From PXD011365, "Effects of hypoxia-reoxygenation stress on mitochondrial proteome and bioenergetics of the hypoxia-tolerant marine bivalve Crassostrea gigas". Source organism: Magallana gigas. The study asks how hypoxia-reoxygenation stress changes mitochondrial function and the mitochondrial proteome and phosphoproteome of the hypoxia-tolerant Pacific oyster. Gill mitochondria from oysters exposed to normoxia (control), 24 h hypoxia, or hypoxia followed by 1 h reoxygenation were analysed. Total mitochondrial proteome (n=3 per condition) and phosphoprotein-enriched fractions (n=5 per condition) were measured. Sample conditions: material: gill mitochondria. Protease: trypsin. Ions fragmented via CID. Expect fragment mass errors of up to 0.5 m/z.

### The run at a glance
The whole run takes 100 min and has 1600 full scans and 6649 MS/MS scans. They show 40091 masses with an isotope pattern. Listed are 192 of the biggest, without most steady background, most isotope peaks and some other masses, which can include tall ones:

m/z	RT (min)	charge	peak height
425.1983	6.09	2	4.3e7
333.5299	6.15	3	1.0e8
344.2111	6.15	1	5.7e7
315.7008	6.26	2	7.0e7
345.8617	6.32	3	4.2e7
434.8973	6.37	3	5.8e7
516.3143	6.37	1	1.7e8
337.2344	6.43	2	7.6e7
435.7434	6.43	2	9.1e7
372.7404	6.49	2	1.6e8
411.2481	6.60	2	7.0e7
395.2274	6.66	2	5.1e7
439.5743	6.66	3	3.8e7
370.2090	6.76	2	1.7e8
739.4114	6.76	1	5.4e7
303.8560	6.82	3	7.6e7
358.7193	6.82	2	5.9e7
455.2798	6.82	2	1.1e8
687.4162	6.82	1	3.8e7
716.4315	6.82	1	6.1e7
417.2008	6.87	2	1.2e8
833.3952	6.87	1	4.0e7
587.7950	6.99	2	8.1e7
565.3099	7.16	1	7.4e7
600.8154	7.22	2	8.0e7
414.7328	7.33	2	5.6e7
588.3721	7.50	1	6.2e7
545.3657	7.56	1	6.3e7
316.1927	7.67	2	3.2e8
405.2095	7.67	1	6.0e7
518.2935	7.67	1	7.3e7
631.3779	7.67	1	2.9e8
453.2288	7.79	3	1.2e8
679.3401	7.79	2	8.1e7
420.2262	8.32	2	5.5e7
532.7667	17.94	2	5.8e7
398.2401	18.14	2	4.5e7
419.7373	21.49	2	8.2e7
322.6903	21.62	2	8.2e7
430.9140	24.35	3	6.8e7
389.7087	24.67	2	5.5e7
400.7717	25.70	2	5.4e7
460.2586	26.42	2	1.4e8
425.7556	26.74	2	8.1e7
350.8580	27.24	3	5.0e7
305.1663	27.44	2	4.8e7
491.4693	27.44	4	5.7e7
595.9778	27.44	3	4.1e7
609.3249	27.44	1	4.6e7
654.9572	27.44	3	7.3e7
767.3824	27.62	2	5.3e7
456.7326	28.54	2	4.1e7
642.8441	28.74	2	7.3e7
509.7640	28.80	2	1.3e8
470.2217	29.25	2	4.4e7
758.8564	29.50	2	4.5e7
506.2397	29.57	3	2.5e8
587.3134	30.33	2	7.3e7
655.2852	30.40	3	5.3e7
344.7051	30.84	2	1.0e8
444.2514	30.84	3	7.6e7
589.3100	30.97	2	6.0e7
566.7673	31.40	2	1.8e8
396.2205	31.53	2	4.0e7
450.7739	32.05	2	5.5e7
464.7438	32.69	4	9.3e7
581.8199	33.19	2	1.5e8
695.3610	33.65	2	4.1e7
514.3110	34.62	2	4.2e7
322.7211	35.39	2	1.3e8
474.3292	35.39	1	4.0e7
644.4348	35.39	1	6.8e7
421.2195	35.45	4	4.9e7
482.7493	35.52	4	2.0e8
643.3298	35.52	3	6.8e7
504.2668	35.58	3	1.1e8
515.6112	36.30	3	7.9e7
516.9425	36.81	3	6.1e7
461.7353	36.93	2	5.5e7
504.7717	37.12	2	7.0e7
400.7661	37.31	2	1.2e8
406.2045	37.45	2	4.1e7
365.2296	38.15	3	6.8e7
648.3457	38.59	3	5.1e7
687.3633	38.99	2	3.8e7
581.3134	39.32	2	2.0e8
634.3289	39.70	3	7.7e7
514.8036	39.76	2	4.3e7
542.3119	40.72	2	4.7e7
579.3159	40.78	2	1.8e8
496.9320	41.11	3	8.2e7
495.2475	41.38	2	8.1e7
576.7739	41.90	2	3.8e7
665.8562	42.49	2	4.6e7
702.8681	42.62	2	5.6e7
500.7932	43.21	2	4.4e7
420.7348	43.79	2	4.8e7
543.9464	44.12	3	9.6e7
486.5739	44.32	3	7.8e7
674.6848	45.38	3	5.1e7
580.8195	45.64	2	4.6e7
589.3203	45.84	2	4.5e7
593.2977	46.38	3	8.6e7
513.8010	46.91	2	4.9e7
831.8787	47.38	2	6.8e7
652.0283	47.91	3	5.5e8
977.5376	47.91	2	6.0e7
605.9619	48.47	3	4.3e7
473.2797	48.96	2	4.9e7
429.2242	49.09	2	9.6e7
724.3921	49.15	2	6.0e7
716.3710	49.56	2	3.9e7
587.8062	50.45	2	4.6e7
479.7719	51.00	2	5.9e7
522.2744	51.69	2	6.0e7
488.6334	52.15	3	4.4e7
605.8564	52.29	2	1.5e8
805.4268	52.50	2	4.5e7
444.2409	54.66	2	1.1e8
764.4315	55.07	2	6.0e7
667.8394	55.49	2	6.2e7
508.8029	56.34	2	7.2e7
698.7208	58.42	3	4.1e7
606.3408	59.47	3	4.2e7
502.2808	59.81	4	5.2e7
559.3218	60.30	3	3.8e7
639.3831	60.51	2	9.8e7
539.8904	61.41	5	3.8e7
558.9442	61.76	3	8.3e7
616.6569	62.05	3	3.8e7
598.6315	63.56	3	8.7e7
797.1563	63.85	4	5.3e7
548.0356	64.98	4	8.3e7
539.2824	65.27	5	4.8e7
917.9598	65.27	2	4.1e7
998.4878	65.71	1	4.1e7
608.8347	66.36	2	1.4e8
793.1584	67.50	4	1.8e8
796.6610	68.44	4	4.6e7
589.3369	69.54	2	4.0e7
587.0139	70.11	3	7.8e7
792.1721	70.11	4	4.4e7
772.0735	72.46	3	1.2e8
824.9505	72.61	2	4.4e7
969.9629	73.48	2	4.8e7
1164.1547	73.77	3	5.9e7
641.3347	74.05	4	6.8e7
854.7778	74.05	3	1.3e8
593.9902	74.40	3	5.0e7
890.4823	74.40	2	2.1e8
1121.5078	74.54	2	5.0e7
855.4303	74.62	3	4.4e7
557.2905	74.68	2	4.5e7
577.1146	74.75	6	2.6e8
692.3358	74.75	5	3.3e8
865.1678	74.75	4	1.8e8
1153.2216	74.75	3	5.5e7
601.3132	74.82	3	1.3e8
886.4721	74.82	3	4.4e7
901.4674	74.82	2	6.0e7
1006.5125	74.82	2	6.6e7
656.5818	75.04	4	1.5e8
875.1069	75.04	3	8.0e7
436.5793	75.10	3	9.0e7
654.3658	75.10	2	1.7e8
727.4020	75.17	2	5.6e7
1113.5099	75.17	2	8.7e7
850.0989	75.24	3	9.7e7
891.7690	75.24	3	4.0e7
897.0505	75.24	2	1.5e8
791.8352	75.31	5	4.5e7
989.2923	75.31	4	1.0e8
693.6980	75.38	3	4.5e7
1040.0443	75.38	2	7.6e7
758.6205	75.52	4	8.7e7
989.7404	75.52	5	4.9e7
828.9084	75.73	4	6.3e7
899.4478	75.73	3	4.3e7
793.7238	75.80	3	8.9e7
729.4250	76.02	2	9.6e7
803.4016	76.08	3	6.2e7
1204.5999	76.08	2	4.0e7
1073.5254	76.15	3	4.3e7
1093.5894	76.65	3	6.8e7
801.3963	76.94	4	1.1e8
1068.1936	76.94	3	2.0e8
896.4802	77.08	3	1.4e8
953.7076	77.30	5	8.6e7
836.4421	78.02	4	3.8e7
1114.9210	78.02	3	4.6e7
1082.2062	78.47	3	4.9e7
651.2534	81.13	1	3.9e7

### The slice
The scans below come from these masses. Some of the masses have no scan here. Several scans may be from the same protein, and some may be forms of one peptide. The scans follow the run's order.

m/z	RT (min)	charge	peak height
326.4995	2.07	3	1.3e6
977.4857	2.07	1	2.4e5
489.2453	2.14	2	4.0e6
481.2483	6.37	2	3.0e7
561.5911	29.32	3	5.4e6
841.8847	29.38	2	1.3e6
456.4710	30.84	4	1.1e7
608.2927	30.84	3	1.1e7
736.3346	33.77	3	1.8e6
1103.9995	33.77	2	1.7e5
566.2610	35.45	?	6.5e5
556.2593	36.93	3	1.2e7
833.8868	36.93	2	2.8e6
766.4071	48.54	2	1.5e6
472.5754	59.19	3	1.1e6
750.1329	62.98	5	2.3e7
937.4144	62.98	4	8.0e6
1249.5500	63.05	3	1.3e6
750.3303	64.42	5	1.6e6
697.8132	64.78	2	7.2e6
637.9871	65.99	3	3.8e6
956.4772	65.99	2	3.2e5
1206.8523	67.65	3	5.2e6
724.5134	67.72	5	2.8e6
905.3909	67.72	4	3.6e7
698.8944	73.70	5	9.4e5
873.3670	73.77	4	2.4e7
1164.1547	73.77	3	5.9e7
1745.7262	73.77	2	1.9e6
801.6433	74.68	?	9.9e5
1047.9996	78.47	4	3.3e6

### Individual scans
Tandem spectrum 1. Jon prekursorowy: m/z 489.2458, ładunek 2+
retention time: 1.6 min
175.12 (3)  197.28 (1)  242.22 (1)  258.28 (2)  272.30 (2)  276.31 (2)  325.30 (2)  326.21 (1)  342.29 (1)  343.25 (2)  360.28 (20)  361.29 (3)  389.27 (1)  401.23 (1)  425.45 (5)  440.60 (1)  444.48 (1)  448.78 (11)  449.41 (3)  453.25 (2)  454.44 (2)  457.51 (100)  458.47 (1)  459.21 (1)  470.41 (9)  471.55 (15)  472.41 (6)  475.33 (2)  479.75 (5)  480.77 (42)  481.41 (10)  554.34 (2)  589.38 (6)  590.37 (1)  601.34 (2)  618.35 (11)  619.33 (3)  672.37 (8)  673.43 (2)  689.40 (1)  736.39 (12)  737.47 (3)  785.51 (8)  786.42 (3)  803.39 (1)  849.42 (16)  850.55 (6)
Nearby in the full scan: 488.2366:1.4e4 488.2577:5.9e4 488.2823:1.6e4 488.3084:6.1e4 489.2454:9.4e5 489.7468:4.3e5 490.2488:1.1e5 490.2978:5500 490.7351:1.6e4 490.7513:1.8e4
Annotation: 175.12 [y1 +R], 360.28 [y3 +AN], 589.38 [y5 +ND], 736.39 [y6 +M[+15.9949]], 849.42 [y7 +L], 425.45 [y7^2], 618.35 [b5], 689.40 [b6 +A], 803.39 [b7 +N], 601.34 [b5-NH3], 672.37 [b6-NH3], 785.51 [b7-H2O], 619.33 [b5 M+1], 673.43 [b6-NH3 M+1], 737.47 [y6 M+1], 850.55 [y7 M+1]
Proposed sequence: KLM[+15.9949]NDANR
Estimated probability: 99%
Protein: Uncharacterized protein (A0A8W8M9W7, Magallana gigas)

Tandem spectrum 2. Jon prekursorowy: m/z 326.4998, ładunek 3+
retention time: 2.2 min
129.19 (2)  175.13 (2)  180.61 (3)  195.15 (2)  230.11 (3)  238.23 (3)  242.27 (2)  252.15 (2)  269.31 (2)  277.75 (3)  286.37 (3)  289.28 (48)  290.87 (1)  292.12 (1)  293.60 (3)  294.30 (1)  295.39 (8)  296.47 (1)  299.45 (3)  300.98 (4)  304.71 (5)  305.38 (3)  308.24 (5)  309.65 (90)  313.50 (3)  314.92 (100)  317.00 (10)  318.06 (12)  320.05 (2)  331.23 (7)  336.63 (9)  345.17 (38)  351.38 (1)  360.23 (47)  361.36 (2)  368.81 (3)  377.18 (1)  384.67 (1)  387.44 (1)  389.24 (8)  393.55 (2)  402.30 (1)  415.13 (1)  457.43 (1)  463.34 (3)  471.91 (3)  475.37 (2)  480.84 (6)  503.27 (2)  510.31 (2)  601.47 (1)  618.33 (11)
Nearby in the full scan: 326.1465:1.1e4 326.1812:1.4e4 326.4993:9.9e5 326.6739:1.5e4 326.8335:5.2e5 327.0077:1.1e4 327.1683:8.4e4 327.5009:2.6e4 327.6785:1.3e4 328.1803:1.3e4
The same neutral mass as scan 1, at another charge. Recurring here: that scan's b5, y1 and y3.
Annotation: 175.13 [y1 +R], 289.28 [y2 +N], 360.23 [y3 +A], 238.23 [y4^2 +D], 295.39 [y5^2 +N], 368.81 [y6^2 +M[+15.9949]], 389.24 [b3 +KLM[+15.9949]], 503.27 [b4 +N], 252.15 [b4^2], 618.33 [b5 +D], 309.65 [b5^2], 345.17 [b6^2 +A], 336.63 [b6-H2O^2 or b6-NH3^2], 361.36 [y3 M+1]
Proposed sequence: KLM[+15.9949]NDANR
Estimated probability: 99%
Protein: Uncharacterized protein (A0A8W8M9W7, Magallana gigas)

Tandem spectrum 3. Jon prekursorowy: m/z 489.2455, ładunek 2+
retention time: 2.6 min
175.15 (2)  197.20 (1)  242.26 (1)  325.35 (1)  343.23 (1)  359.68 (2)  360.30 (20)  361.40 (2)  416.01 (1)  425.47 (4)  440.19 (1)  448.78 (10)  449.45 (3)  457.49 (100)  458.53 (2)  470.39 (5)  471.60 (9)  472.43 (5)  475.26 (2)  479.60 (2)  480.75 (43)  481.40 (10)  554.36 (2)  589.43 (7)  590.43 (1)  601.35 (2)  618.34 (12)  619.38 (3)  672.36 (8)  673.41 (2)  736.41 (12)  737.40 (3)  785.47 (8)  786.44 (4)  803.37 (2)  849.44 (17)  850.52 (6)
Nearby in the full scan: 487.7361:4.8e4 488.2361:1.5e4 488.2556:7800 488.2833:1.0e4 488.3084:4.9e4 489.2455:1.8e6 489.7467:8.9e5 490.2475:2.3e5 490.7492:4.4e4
The same precursor as scan 1. Shared peaks include that scan's b5, y1, y3, y5, y6, y7 and y7^2.
Annotation: 175.15 [y1 +R], 360.30 [y3 +AN], 475.26 [y4 +D], 589.43 [y5 +N], 736.41 [y6 +M[+15.9949]], 849.44 [y7 +L], 425.47 [y7^2], 242.26 [b2 +KL], 618.34 [b5 +M[+15.9949]ND], 672.36 [b6-NH3], 785.47 [b7-H2O], 590.43 [y5 M+1], 619.38 [b5 M+1], 673.41 [b6-NH3 M+1], 737.40 [y6 M+1], 850.52 [y7 M+1]
Proposed sequence: KLM[+15.9949]NDANR
Estimated probability: 99%
Protein: Uncharacterized protein (A0A8W8M9W7, Magallana gigas)

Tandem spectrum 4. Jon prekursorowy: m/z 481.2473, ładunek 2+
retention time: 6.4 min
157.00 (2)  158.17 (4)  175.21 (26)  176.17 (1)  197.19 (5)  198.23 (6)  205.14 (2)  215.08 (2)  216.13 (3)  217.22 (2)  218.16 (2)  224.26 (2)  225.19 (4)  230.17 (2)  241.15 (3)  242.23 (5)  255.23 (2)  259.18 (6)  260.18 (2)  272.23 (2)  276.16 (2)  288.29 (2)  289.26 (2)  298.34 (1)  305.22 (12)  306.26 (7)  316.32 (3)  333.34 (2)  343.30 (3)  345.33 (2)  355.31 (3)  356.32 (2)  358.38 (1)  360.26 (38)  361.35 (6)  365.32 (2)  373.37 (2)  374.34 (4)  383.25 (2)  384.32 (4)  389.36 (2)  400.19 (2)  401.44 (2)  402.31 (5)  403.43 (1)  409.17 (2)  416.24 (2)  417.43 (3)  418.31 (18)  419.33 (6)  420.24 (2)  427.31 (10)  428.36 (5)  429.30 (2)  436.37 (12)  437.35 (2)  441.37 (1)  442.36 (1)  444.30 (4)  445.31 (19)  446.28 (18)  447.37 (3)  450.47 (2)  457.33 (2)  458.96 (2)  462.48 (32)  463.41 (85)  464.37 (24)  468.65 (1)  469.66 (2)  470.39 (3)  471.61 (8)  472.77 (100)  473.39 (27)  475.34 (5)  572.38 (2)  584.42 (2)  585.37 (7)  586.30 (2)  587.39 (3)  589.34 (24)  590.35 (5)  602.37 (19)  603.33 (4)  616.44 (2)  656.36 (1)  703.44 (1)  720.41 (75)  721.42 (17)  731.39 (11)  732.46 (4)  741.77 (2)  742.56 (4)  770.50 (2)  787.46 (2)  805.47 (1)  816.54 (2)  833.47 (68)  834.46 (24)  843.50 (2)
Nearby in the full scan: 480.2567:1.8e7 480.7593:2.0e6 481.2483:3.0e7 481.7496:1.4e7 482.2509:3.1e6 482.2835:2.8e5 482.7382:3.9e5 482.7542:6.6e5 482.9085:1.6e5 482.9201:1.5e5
Compared with scan 3, the neutral mass is about 16.00 Da lighter. Shared peaks include scan 3's b2, y1, y3, y4 and y5. Shifted by that mass: that scan's b5 to 602.37, y6 to 720.41, y7 to 833.47.
Annotation: 175.21 [y1 +R], 289.26 [y2 +N], 360.26 [y3 +A], 475.34 [y4 +D], 589.34 [y5 +N], 720.41 [y6 +M], 833.47 [y7 +L], 242.23 [b2 +KL], 373.37 [b3 +M], 602.37 [b5 +ND], 787.46 [b7 +AN], 158.17 [y1-NH3], 457.33 [y4-H2O], 224.26 [b2-H2O], 225.19 [b2-NH3], 355.31 [b3-H2O], 470.39 [b4-NH3], 585.37 [b5-NH3], 345.33 [a3], 361.35 [y3 M+1], 586.30 [b5-NH3 M+1], 590.35 [y5 M+1], 603.33 [b5 M+1], 721.42 [y6 M+1], 834.46 [y7 M+1]
Proposed sequence: KLMNDANR
Estimated probability: 99%
Protein: Uncharacterized protein (A0A8W8M9W7, Magallana gigas)

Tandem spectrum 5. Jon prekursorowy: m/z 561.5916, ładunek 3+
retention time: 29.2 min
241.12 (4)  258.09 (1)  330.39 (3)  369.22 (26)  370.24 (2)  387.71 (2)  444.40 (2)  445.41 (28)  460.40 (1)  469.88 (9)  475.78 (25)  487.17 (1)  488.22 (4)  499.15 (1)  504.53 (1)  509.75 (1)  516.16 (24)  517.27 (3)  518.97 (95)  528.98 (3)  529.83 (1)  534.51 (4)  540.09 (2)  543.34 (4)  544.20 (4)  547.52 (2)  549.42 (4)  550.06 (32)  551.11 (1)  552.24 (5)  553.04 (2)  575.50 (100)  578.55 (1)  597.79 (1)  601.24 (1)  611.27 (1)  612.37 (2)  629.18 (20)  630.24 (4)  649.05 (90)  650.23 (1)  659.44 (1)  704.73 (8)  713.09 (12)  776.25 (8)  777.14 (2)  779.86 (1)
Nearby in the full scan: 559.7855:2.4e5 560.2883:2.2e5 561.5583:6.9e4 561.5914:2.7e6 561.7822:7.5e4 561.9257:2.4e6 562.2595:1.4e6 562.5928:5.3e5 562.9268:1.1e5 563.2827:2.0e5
Annotation: 387.71 [y7^2], 445.41 [y8^2 +D], 518.97 [y9^2 +M[+15.9949]], 575.50 [y10^2 +L], 649.05 [y11^2 +F], 713.09 [y12^2 +Q], 475.78 [y12^3], 704.73 [b12^2], 241.12 [b2-H2O], 369.22 [b3-H2O], 516.16 [b4-H2O], 629.18 [b5-H2O], 776.25 [b6-H2O], 370.24 [b3-H2O M+1], 777.14 [b6-H2O M+1]
Proposed sequence: EEQFLM[+15.9949]DDSKPAEK
Estimated probability: 99%
Protein: ATP synthase subunit d, mitochondrial (A0A8W8MI88, Magallana gigas)

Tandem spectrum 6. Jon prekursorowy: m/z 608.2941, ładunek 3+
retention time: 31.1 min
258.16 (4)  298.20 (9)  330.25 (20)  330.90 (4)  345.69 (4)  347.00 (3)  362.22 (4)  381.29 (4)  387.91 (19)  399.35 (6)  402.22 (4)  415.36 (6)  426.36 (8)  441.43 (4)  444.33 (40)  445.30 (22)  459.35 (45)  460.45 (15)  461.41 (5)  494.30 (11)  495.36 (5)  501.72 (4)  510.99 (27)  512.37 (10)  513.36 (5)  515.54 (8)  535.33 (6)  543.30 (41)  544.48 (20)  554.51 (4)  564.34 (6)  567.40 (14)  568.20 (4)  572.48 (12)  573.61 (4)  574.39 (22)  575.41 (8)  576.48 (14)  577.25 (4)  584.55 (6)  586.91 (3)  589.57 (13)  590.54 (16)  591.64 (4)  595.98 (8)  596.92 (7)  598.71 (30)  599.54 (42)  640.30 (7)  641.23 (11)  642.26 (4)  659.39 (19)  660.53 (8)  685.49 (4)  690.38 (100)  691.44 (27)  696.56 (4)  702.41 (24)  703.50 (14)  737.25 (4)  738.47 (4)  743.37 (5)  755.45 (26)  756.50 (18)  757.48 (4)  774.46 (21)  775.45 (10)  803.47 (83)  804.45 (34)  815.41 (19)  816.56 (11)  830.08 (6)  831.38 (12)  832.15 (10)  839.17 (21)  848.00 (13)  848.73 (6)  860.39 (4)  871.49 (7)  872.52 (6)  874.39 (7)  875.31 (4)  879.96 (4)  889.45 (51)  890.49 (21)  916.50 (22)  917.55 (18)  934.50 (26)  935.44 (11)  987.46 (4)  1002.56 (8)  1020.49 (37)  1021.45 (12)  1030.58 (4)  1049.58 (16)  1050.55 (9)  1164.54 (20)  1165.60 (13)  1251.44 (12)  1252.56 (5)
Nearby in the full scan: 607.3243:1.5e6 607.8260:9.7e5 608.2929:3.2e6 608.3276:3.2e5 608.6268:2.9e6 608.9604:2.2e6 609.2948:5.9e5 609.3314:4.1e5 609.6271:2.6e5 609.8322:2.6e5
Annotation: 444.33 [y4], 572.48 [y5 +K], 659.39 [y6 +S], 387.91 [y7^2 +D], 889.45 [y8 +D], 1020.49 [y9 +M], 510.99 [y9^2], 567.40 [y10^2 +L], 415.36 [b3 +REE], 543.30 [b4 +Q], 345.69 [b5^2 +F], 803.47 [b6 +L], 402.22 [b6^2], 934.50 [b7 +M], 1049.58 [b8 +D], 1164.54 [b9 +D], 1251.44 [b10 +S], 839.17 [b14^2], 426.36 [y4-H2O], 871.49 [y8-H2O], 916.50 [b7-H2O], 330.25 [y3-NH3 or y6^2], 690.38 [b5 or b11^2], 774.46 [y7 or b13^2], 544.48 [b4 M+1], 573.61 [y5 M+1], 660.53 [y6 M+1], 804.45 [b6 M+1], 890.49 [y8 M+1], 935.44 [b7 M+1], 1021.45 [y9 M+1], 1050.55 [b8 M+1], 1165.60 [b9 M+1], 1252.56 [b10 M+1]
Proposed sequence: REEQFLMDDSKPAEK
Estimated probability: 99%
Protein: ATP synthase subunit d, mitochondrial (A0A8W8MI88, Magallana gigas)

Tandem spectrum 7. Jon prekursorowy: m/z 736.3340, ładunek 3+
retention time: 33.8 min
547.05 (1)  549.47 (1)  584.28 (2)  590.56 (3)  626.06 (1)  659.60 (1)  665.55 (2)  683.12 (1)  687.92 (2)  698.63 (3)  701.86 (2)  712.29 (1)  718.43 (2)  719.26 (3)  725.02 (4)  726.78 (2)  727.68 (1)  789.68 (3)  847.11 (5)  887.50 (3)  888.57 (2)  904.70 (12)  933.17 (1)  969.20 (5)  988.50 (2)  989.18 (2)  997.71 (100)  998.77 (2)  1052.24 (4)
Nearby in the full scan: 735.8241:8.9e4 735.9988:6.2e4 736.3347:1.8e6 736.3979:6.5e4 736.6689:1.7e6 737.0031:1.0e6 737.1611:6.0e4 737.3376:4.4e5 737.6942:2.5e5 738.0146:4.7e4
Annotation: 590.56 [y10^2], 789.68 [y14^2], 847.11 [y15^2 +D], 904.70 [y16^2 +D], 969.20 [y17^2 +E], 997.71 [y18^2 +G], 665.55 [y18^3], 698.63 [y19^3 +V], 719.26 [y6-H2O]
Proposed sequence: NVGEDDVNNASPEEAEAYRK
Estimated probability: 90%
Protein: Uncharacterized protein (A0A8W8M9W7, Magallana gigas)

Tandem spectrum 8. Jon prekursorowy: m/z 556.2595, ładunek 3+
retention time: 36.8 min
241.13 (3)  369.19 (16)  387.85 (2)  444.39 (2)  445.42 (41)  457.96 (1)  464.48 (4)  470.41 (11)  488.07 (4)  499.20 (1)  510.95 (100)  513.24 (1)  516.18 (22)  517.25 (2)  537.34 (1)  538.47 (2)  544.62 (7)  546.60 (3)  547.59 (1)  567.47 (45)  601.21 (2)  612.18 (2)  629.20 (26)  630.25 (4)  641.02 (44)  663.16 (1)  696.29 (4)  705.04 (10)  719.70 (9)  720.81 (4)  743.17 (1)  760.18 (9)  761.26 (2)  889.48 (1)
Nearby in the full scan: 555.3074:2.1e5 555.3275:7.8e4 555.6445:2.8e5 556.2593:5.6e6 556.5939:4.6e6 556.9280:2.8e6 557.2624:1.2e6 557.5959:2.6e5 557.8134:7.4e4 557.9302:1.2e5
Relative to scan 5, the neutral mass is about 16.00 Da lighter. Recurring here: that scan's y8^2. Moved by the same mass, divided by the ion's charge: scan 5's y9^2 to 510.95, y10^2 to 567.47, y11^2 to 641.02, y12^2 to 705.04, y12^3 to 470.41.
Annotation: 445.42 [y8^2], 510.95 [y9^2 +M], 567.47 [y10^2 +L], 641.02 [y11^2 +F], 705.04 [y12^2 +Q], 470.41 [y12^3], 241.13 [b2-H2O], 369.19 [b3-H2O], 516.18 [b4-H2O], 629.20 [b5-H2O]
Proposed sequence: EEQFLMDDSKPAEK
Estimated probability: 99%
Protein: ATP synthase subunit d, mitochondrial (A0A8W8MI88, Magallana gigas)

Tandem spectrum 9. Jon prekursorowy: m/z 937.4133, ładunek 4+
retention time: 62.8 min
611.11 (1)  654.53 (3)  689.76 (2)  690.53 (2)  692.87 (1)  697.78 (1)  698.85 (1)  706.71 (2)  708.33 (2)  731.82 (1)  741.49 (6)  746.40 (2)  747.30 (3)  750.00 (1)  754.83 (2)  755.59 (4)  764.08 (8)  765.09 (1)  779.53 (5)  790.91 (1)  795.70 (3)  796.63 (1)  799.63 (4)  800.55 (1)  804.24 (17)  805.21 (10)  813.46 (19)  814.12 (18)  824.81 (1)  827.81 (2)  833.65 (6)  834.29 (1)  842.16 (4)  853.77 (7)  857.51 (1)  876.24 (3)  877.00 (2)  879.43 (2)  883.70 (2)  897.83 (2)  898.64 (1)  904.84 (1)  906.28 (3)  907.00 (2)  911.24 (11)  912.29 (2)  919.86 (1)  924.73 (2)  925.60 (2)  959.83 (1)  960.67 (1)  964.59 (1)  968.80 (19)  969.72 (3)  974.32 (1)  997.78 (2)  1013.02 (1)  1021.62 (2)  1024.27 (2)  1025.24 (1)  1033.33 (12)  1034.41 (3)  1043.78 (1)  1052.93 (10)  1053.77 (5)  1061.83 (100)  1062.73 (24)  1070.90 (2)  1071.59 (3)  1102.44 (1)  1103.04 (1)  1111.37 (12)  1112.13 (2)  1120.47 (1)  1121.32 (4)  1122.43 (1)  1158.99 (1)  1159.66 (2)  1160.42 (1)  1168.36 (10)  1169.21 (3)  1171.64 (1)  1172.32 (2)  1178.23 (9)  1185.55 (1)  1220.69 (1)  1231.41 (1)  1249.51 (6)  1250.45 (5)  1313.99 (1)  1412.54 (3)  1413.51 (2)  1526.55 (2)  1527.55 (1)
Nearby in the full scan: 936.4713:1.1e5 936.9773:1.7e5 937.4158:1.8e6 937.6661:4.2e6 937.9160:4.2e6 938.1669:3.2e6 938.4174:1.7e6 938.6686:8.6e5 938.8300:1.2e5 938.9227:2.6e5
Annotation: 911.24 [y16^2], 968.80 [y17^2 +D], 1033.33 [y18^2 +E], 1111.37 [y20^2 +VG], 1168.36 [y21^2 +N], 1121.32 [b9], 1178.23 [b10 +G], 1412.54 [b12 +AY], 706.71 [b12^2], 764.08 [b13^2 +N], 813.46 [b14^2 +V], 906.28 [b16^2 +GE], 1021.62 [b18^2 +DD], 804.24 [y14^2 or b14-H2O^2], 1052.93 [y19-NH3^2 or y19-H2O^2], 1061.83 [y19^2 or b19-H2O^2], 1122.43 [b9 M+1], 1413.51 [b12 M+1]
Proposed sequence: SEGDFDHWFGAYNVGEDDVNNASPEEAEAYRKK
Estimated probability: 99%
Protein: Uncharacterized protein (A0A8W8M9W7, Magallana gigas)

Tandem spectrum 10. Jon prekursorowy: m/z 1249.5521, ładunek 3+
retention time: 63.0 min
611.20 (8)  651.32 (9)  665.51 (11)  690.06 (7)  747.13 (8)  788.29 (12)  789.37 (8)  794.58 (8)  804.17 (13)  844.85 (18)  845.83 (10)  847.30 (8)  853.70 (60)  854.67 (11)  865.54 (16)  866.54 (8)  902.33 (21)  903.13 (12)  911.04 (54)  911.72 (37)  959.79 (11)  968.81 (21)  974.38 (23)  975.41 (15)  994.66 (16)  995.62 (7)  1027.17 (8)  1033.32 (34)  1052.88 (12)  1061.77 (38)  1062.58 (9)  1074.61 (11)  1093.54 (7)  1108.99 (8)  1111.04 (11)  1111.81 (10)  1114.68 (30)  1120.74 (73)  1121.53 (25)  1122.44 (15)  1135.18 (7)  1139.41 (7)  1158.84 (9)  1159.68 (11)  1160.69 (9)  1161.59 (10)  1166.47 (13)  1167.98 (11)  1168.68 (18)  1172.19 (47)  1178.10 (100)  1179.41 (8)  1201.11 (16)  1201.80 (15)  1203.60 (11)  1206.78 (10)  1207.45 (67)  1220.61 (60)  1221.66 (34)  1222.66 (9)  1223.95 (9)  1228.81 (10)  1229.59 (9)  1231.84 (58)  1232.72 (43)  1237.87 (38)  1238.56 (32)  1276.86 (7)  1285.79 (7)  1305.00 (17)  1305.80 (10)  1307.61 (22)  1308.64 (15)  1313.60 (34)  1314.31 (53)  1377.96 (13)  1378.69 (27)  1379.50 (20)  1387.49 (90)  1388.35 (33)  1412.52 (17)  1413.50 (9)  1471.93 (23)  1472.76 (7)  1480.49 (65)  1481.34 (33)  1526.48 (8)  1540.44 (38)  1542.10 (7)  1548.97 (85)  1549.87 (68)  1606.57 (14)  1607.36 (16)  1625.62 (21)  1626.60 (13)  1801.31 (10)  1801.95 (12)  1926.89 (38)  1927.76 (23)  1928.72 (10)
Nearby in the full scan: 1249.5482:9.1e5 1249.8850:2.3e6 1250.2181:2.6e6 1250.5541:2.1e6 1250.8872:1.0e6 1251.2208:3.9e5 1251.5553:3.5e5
The same neutral mass as scan 9, at another charge and at about the same time. Shared peaks include scan 9's b12, y16^2, y17^2, y18^2, y20^2 and y21^2.
Annotation: 665.51 [y5], 794.58 [y6 +E], 865.54 [y7 +A], 994.66 [y8 +E], 611.20 [y10^2 +PE], 1307.61 [y11 +S], 1378.69 [y12 +A], 690.06 [y12^2], 747.13 [y13^2 +N], 853.70 [y15^2 +VN], 911.04 [y16^2 +D], 968.81 [y17^2 +D], 1033.32 [y18^2 +E], 1061.77 [y19^2 +G], 1111.04 [y20^2 +V], 1167.98 [y21^2 +N], 1313.60 [y24^2 +GAY], 1387.49 [y25^2 +F], 1480.49 [y26^2 +W], 1548.97 [y27^2 +H], 651.32 [b6], 788.29 [b7 +H], 974.38 [b8 +W], 1412.52 [b12], 1526.48 [b13 +N], 1625.62 [b14 +V], 1926.89 [b17 +GED], 1542.10 [b28^2], 1201.11 [b32^3], 1203.60 [y10-NH3], 1093.54 [a9], 1220.61 [y10 or b22^2], 1606.57 [y14 or y28^2], 789.37 [b7 M+1], 866.54 [y7 M+1], 975.41 [b8 M+1], 995.62 [y8 M+1], 1308.64 [y11 M+1], 1379.50 [y12 M+1], 1413.50 [b12 M+1], 1626.60 [b14 M+1], 1927.76 [b17 M+1]
Proposed sequence: SEGDFDHWFGAYNVGEDDVNNASPEEAEAYRKK
Estimated probability: 99%
Protein: Uncharacterized protein (A0A8W8M9W7, Magallana gigas)

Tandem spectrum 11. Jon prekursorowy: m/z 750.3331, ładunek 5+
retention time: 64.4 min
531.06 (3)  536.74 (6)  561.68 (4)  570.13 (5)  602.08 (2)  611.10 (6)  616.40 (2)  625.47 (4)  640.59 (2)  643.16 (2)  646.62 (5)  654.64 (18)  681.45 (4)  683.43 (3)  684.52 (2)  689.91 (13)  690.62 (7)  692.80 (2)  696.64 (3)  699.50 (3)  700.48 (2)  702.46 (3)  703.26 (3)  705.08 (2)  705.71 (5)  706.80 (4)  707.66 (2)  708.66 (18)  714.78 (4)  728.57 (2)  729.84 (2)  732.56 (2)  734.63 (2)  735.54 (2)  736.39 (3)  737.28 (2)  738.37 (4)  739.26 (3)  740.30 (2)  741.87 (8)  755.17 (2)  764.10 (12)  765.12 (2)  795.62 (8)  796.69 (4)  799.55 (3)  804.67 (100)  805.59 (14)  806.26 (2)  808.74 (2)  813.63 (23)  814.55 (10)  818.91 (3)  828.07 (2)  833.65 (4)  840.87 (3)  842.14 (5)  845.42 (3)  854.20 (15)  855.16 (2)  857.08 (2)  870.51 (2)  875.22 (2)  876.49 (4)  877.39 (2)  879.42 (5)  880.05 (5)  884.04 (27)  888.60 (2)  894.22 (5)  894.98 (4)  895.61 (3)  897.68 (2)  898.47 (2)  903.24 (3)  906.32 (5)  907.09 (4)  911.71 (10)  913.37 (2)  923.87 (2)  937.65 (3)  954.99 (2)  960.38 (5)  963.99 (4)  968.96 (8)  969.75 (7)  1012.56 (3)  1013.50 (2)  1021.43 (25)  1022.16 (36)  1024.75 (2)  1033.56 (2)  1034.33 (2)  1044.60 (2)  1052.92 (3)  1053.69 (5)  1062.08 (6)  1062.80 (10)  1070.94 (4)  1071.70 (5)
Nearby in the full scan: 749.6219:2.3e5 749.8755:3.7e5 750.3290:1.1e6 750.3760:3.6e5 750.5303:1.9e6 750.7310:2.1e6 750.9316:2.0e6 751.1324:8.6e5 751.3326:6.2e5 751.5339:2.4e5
Annotation: 654.64 [y11^2], 689.91 [y12^2 +A], 804.67 [y14^2 +NN[+0.9840]], 854.20 [y15^2 +V], 911.71 [y16^2 +D], 708.66 [y19^3 +GED], 764.10 [b13^2], 813.63 [b14^2 +V], 1021.43 [b18^2]
Proposed sequence: SEGDFDHWFGAYNVGEDDVNN[+0.9840]ASPEEAEAYRKK
Estimated probability: 45%
Runners-up: SEGDFDHWFGAYNVGEDDVN[+0.9840]NASPEEAEAYRKK, probability 20%
The fragments leave the site open.
Protein: Uncharacterized protein (A0A8W8M9W7, Magallana gigas), if the peptide is right

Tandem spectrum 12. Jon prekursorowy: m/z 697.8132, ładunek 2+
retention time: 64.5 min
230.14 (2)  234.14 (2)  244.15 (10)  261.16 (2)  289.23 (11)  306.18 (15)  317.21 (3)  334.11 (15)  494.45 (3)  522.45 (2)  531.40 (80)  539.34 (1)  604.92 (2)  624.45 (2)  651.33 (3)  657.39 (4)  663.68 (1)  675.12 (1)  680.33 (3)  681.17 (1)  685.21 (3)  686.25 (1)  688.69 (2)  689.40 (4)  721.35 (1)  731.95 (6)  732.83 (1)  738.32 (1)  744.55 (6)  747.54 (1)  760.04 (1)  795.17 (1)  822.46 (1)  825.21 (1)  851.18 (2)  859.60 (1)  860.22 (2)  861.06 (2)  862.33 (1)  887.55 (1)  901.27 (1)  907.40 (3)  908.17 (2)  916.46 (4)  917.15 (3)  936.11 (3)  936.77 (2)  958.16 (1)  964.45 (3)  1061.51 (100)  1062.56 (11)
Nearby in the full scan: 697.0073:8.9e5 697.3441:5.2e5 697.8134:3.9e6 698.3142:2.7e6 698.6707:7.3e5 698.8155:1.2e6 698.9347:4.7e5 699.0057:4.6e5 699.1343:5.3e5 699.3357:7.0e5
Annotation: 494.45 [y4], 657.39 [y5 +Y], 907.40 [y7 +YS], 964.45 [y8 +G], 1061.51 [y9 +P], 531.40 [y9^2], 334.11 [b2 +WF], 651.33 [b5 +PGY], 317.21 [b2-NH3], 306.18 [a2], 1062.56 [y9 M+1]
Proposed sequence: WFPGYSYGFDR
Estimated probability: 99%
Protein: ATP synthase subunit d, mitochondrial (A0A8W8MI88, Magallana gigas)

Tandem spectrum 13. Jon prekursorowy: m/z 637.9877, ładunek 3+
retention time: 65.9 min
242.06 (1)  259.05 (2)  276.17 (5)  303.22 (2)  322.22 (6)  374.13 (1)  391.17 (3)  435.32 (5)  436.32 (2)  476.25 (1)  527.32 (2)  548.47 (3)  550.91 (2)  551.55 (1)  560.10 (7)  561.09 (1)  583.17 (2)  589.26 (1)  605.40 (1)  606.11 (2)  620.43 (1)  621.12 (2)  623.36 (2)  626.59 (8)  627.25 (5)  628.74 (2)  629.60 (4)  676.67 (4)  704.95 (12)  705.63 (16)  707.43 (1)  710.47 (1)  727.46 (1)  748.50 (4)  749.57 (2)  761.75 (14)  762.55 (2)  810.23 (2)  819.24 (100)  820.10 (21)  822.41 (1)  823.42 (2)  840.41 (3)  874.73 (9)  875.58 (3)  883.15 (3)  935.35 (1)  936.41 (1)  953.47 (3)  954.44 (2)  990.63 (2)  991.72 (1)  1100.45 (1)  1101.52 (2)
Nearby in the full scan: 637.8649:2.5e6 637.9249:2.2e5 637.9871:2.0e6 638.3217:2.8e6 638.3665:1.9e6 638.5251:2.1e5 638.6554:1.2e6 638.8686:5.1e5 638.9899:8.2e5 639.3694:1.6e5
Annotation: 676.67 [y12^2], 704.95 [y13^2 +G], 761.75 [y14^2 +L], 819.24 [y15^2 +D], 883.15 [y16^2 +Q], 276.17 [b2 +FQ], 391.17 [b3 +D], 259.05 [b2-NH3]
Proposed sequence: FQDLGAAYEVLSDAEKR
Estimated probability: 99%
Protein: DnaJ-like protein subfamily B member 11 (CGI_10028542, K1QA79, Magallana gigas)

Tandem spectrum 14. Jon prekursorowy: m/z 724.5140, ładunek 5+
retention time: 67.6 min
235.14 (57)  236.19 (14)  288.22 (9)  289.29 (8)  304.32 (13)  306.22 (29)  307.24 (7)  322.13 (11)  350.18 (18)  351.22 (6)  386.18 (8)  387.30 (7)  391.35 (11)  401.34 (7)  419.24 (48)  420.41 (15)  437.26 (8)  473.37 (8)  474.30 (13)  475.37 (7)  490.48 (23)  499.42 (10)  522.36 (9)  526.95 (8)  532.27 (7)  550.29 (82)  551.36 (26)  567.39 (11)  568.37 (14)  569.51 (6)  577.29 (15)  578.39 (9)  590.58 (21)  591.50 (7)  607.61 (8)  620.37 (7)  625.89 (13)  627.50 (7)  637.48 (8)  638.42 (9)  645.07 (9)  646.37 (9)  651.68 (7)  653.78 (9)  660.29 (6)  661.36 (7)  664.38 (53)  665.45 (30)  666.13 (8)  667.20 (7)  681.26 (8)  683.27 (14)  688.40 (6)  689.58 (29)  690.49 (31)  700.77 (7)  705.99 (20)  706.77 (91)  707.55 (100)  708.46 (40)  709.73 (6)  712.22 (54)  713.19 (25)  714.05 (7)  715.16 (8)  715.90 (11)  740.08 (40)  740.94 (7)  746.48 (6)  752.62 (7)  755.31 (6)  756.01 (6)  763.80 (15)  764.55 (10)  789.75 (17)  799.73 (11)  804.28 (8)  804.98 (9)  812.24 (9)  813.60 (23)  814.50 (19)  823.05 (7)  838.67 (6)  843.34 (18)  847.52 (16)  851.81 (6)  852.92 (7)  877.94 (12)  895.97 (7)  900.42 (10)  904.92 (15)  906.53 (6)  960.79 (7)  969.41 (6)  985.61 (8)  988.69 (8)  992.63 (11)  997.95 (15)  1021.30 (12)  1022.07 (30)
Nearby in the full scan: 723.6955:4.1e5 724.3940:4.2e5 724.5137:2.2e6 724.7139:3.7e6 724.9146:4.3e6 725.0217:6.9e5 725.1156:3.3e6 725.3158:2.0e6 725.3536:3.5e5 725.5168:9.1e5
Against scan 9, this peptide measures about 128.09 Da lighter. Shared peaks include scan 9's b12^2, b13^2, b14^2, b16^2 and b18^2.
Annotation: 740.08 [y13^2], 706.77 [b12^2], 763.80 [b13^2 +N], 813.60 [b14^2 +V], 906.53 [b16^2 +GE], 1021.30 [b18^2 +DD]
Proposed sequence: SEGDFDHWFGAYNVGEDDVNNASPEEAEAYRK
Estimated probability: 90%
Protein: Uncharacterized protein (A0A8W8M9W7, Magallana gigas)

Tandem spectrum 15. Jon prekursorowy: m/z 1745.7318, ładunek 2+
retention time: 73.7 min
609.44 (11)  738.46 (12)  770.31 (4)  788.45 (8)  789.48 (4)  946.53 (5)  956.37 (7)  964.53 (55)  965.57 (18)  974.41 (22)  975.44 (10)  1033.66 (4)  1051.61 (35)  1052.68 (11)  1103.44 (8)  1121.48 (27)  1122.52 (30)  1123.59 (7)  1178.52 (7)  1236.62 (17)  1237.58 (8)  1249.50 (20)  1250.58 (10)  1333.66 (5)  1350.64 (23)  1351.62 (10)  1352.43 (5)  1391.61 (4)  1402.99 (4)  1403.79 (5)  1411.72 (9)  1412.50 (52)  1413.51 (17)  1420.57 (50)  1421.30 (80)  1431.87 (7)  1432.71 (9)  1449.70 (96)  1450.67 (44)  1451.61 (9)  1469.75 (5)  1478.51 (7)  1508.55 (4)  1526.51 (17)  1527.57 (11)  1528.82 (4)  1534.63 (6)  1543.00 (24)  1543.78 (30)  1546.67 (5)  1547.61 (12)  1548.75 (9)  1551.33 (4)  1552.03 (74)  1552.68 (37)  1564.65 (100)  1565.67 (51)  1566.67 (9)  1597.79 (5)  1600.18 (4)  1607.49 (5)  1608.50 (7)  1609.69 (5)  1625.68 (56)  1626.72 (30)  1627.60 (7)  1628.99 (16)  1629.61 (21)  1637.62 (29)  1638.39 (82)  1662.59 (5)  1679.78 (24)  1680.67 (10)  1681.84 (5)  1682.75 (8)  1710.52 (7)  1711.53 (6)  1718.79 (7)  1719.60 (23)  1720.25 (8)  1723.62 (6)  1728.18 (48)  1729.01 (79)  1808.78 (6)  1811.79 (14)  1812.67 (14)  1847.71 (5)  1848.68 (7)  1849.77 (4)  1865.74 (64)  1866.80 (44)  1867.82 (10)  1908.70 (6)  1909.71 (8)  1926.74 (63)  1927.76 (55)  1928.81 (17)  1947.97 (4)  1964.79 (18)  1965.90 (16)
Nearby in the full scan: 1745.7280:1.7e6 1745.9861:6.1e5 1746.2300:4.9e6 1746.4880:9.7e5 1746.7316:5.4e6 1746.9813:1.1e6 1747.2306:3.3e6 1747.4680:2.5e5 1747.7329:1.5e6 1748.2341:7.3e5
Relative to scan 9, this peptide measures about 256.18 Da lighter. Recurring here: that scan's b9, b10 and b12.
Annotation: 609.44 [y5], 738.46 [y6 +E], 964.53 [y8 +PE], 1051.61 [y9 +S], 1122.52 [y10 +A], 1236.62 [y11 +N], 1350.64 [y12 +N], 1449.70 [y13 +V], 1564.65 [y14 +D], 1679.78 [y15 +D], 1808.78 [y16 +E], 1865.74 [y17 +G], 1964.79 [y18 +V], 1420.57 [y25^2], 1552.03 [y27^2 +FD], 1637.62 [y29^2 +GD], 974.41 [b8], 1121.48 [b9 +F], 1178.52 [b10 +G], 1249.50 [b11 +A], 1412.50 [b12 +Y], 1526.51 [b13 +N], 1625.68 [b14 +V], 1682.75 [b15 +G], 1811.79 [b16 +E], 1926.74 [b17 +D], 1333.66 [y12-NH3], 1546.67 [y14-H2O], 1547.61 [y14-NH3], 1847.71 [y17-H2O], 1848.68 [y17-NH3], 1411.72 [y25-H2O^2], 1600.18 [y28-H2O^2], 770.31 [b7-H2O], 956.37 [b8-H2O], 1103.44 [b9-H2O], 1508.55 [b13-H2O], 1908.70 [b17-H2O], 1909.71 [b17-NH3], 1597.79 [a14], 1432.71 [y13-NH3 or b26-H2O^2], 965.57 [y8 M+1], 975.44 [b8 M+1], 1052.68 [y9 M+1], 1123.59 [y10 M+1], 1237.58 [y11 M+1], 1250.58 [b11 M+1], 1351.62 [y12 M+1], 1413.51 [b12 M+1], 1450.67 [y13 M+1], 1527.57 [b13 M+1], 1548.75 [y14-NH3 M+1], 1565.67 [y14 M+1], 1626.72 [b14 M+1], 1680.67 [y15 M+1], 1812.67 [b16 M+1], 1849.77 [y17-NH3 M+1], 1866.80 [y17 M+1], 1927.76 [b17 M+1], 1965.90 [y18 M+1]
Proposed sequence: SEGDFDHWFGAYNVGEDDVNNASPEEAEAYR
Estimated probability: 99%
Protein: Uncharacterized protein (A0A8W8M9W7, Magallana gigas)

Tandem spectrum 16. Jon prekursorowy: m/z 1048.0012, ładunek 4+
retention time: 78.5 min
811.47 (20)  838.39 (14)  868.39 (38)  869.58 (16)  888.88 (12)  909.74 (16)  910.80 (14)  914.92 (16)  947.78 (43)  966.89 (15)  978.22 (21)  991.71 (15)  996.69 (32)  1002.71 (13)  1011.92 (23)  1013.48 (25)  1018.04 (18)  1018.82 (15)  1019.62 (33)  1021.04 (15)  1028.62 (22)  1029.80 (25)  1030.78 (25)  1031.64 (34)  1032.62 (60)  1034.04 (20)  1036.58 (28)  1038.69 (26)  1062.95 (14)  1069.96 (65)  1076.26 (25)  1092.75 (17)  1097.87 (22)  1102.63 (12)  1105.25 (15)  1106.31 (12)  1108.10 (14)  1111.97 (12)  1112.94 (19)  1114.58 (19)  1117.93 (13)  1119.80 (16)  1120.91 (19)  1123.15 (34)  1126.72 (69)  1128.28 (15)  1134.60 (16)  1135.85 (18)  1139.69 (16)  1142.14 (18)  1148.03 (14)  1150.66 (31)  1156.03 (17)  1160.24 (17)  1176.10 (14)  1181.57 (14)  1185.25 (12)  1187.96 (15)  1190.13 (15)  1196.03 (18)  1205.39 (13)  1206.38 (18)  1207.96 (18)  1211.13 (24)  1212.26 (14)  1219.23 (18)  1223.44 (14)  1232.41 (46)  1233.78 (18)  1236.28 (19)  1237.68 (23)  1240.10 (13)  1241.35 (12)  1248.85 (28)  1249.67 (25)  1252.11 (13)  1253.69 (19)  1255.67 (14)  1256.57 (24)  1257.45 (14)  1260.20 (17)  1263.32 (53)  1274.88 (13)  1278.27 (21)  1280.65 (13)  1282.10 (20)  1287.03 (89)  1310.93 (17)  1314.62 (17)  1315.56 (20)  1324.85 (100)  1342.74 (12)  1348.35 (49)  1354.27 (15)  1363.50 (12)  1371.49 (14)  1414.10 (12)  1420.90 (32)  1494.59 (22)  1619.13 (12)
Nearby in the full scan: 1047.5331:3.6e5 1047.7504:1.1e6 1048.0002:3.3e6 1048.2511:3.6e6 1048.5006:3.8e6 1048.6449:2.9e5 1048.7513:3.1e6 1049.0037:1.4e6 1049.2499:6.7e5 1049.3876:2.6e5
Annotation: none
Proposed sequence: not identified

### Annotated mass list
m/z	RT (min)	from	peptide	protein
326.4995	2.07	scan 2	KLM[+15.9949]NDANR	Uncharacterized protein (A0A8W8M9W7)
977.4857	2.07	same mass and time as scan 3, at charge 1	KLM[+15.9949]NDANR	Uncharacterized protein (A0A8W8M9W7)
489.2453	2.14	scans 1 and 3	KLM[+15.9949]NDANR	Uncharacterized protein (A0A8W8M9W7)
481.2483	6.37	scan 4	KLMNDANR	Uncharacterized protein (A0A8W8M9W7)
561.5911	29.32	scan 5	EEQFLM[+15.9949]DDSKPAEK	ATP synthase subunit d, mitochondrial (A0A8W8MI88)
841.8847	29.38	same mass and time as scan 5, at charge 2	EEQFLM[+15.9949]DDSKPAEK	ATP synthase subunit d, mitochondrial (A0A8W8MI88)
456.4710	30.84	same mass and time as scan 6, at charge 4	REEQFLMDDSKPAEK	ATP synthase subunit d, mitochondrial (A0A8W8MI88)
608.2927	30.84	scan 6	REEQFLMDDSKPAEK	ATP synthase subunit d, mitochondrial (A0A8W8MI88)
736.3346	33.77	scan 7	NVGEDDVNNASPEEAEAYRK	Uncharacterized protein (A0A8W8M9W7)
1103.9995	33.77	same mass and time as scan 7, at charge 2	NVGEDDVNNASPEEAEAYRK	Uncharacterized protein (A0A8W8M9W7)
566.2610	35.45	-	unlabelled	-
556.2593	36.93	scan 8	EEQFLMDDSKPAEK	ATP synthase subunit d, mitochondrial (A0A8W8MI88)
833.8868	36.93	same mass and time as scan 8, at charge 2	EEQFLMDDSKPAEK	ATP synthase subunit d, mitochondrial (A0A8W8MI88)
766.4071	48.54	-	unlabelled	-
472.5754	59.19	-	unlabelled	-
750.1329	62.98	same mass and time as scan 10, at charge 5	SEGDFDHWFGAYNVGEDDVNNASPEEAEAYRKK	Uncharacterized protein (A0A8W8M9W7)
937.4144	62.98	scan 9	SEGDFDHWFGAYNVGEDDVNNASPEEAEAYRKK	Uncharacterized protein (A0A8W8M9W7)
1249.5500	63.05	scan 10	SEGDFDHWFGAYNVGEDDVNNASPEEAEAYRKK	Uncharacterized protein (A0A8W8M9W7)
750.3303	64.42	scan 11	SEGDFDHWFGAYNVGEDDVNN[+0.9840]ASPEEAEAYRKK (only a guess)	Uncharacterized protein (A0A8W8M9W7), if the peptide is right
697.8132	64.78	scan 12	WFPGYSYGFDR	ATP synthase subunit d, mitochondrial (A0A8W8MI88)
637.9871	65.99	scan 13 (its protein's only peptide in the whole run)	FQDLGAAYEVLSDAEKR	DnaJ-like protein subfamily B member 11 (K1QA79) (rests on one peptide)
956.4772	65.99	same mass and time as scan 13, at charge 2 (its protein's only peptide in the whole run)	FQDLGAAYEVLSDAEKR	DnaJ-like protein subfamily B member 11 (K1QA79) (rests on one peptide)
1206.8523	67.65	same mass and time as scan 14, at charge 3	SEGDFDHWFGAYNVGEDDVNNASPEEAEAYRK	Uncharacterized protein (A0A8W8M9W7)
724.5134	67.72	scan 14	SEGDFDHWFGAYNVGEDDVNNASPEEAEAYRK	Uncharacterized protein (A0A8W8M9W7)
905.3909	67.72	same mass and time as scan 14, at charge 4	SEGDFDHWFGAYNVGEDDVNNASPEEAEAYRK	Uncharacterized protein (A0A8W8M9W7)
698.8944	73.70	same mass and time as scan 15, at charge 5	SEGDFDHWFGAYNVGEDDVNNASPEEAEAYR	Uncharacterized protein (A0A8W8M9W7)
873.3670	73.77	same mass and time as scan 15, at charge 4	SEGDFDHWFGAYNVGEDDVNNASPEEAEAYR	Uncharacterized protein (A0A8W8M9W7)
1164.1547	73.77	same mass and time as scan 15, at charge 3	SEGDFDHWFGAYNVGEDDVNNASPEEAEAYR	Uncharacterized protein (A0A8W8M9W7)
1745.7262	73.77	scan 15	SEGDFDHWFGAYNVGEDDVNNASPEEAEAYR	Uncharacterized protein (A0A8W8M9W7)
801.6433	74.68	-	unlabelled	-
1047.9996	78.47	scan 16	unlabelled	-

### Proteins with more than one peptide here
- Scans 1, 2, 3, 4, 7, 9, 10, 14 and 15: 5 peptides of Uncharacterized protein (A0A8W8M9W7, Magallana gigas). These scans cover residues 22-61 of its 388 residues. Scan 11 may belong here too.
- Scans 5, 6, 8 and 12: 3 peptides of ATP synthase subunit d, mitochondrial (A0A8W8MI88, Magallana gigas). These scans cover residues 186-196 and 231-245 of its 245 residues.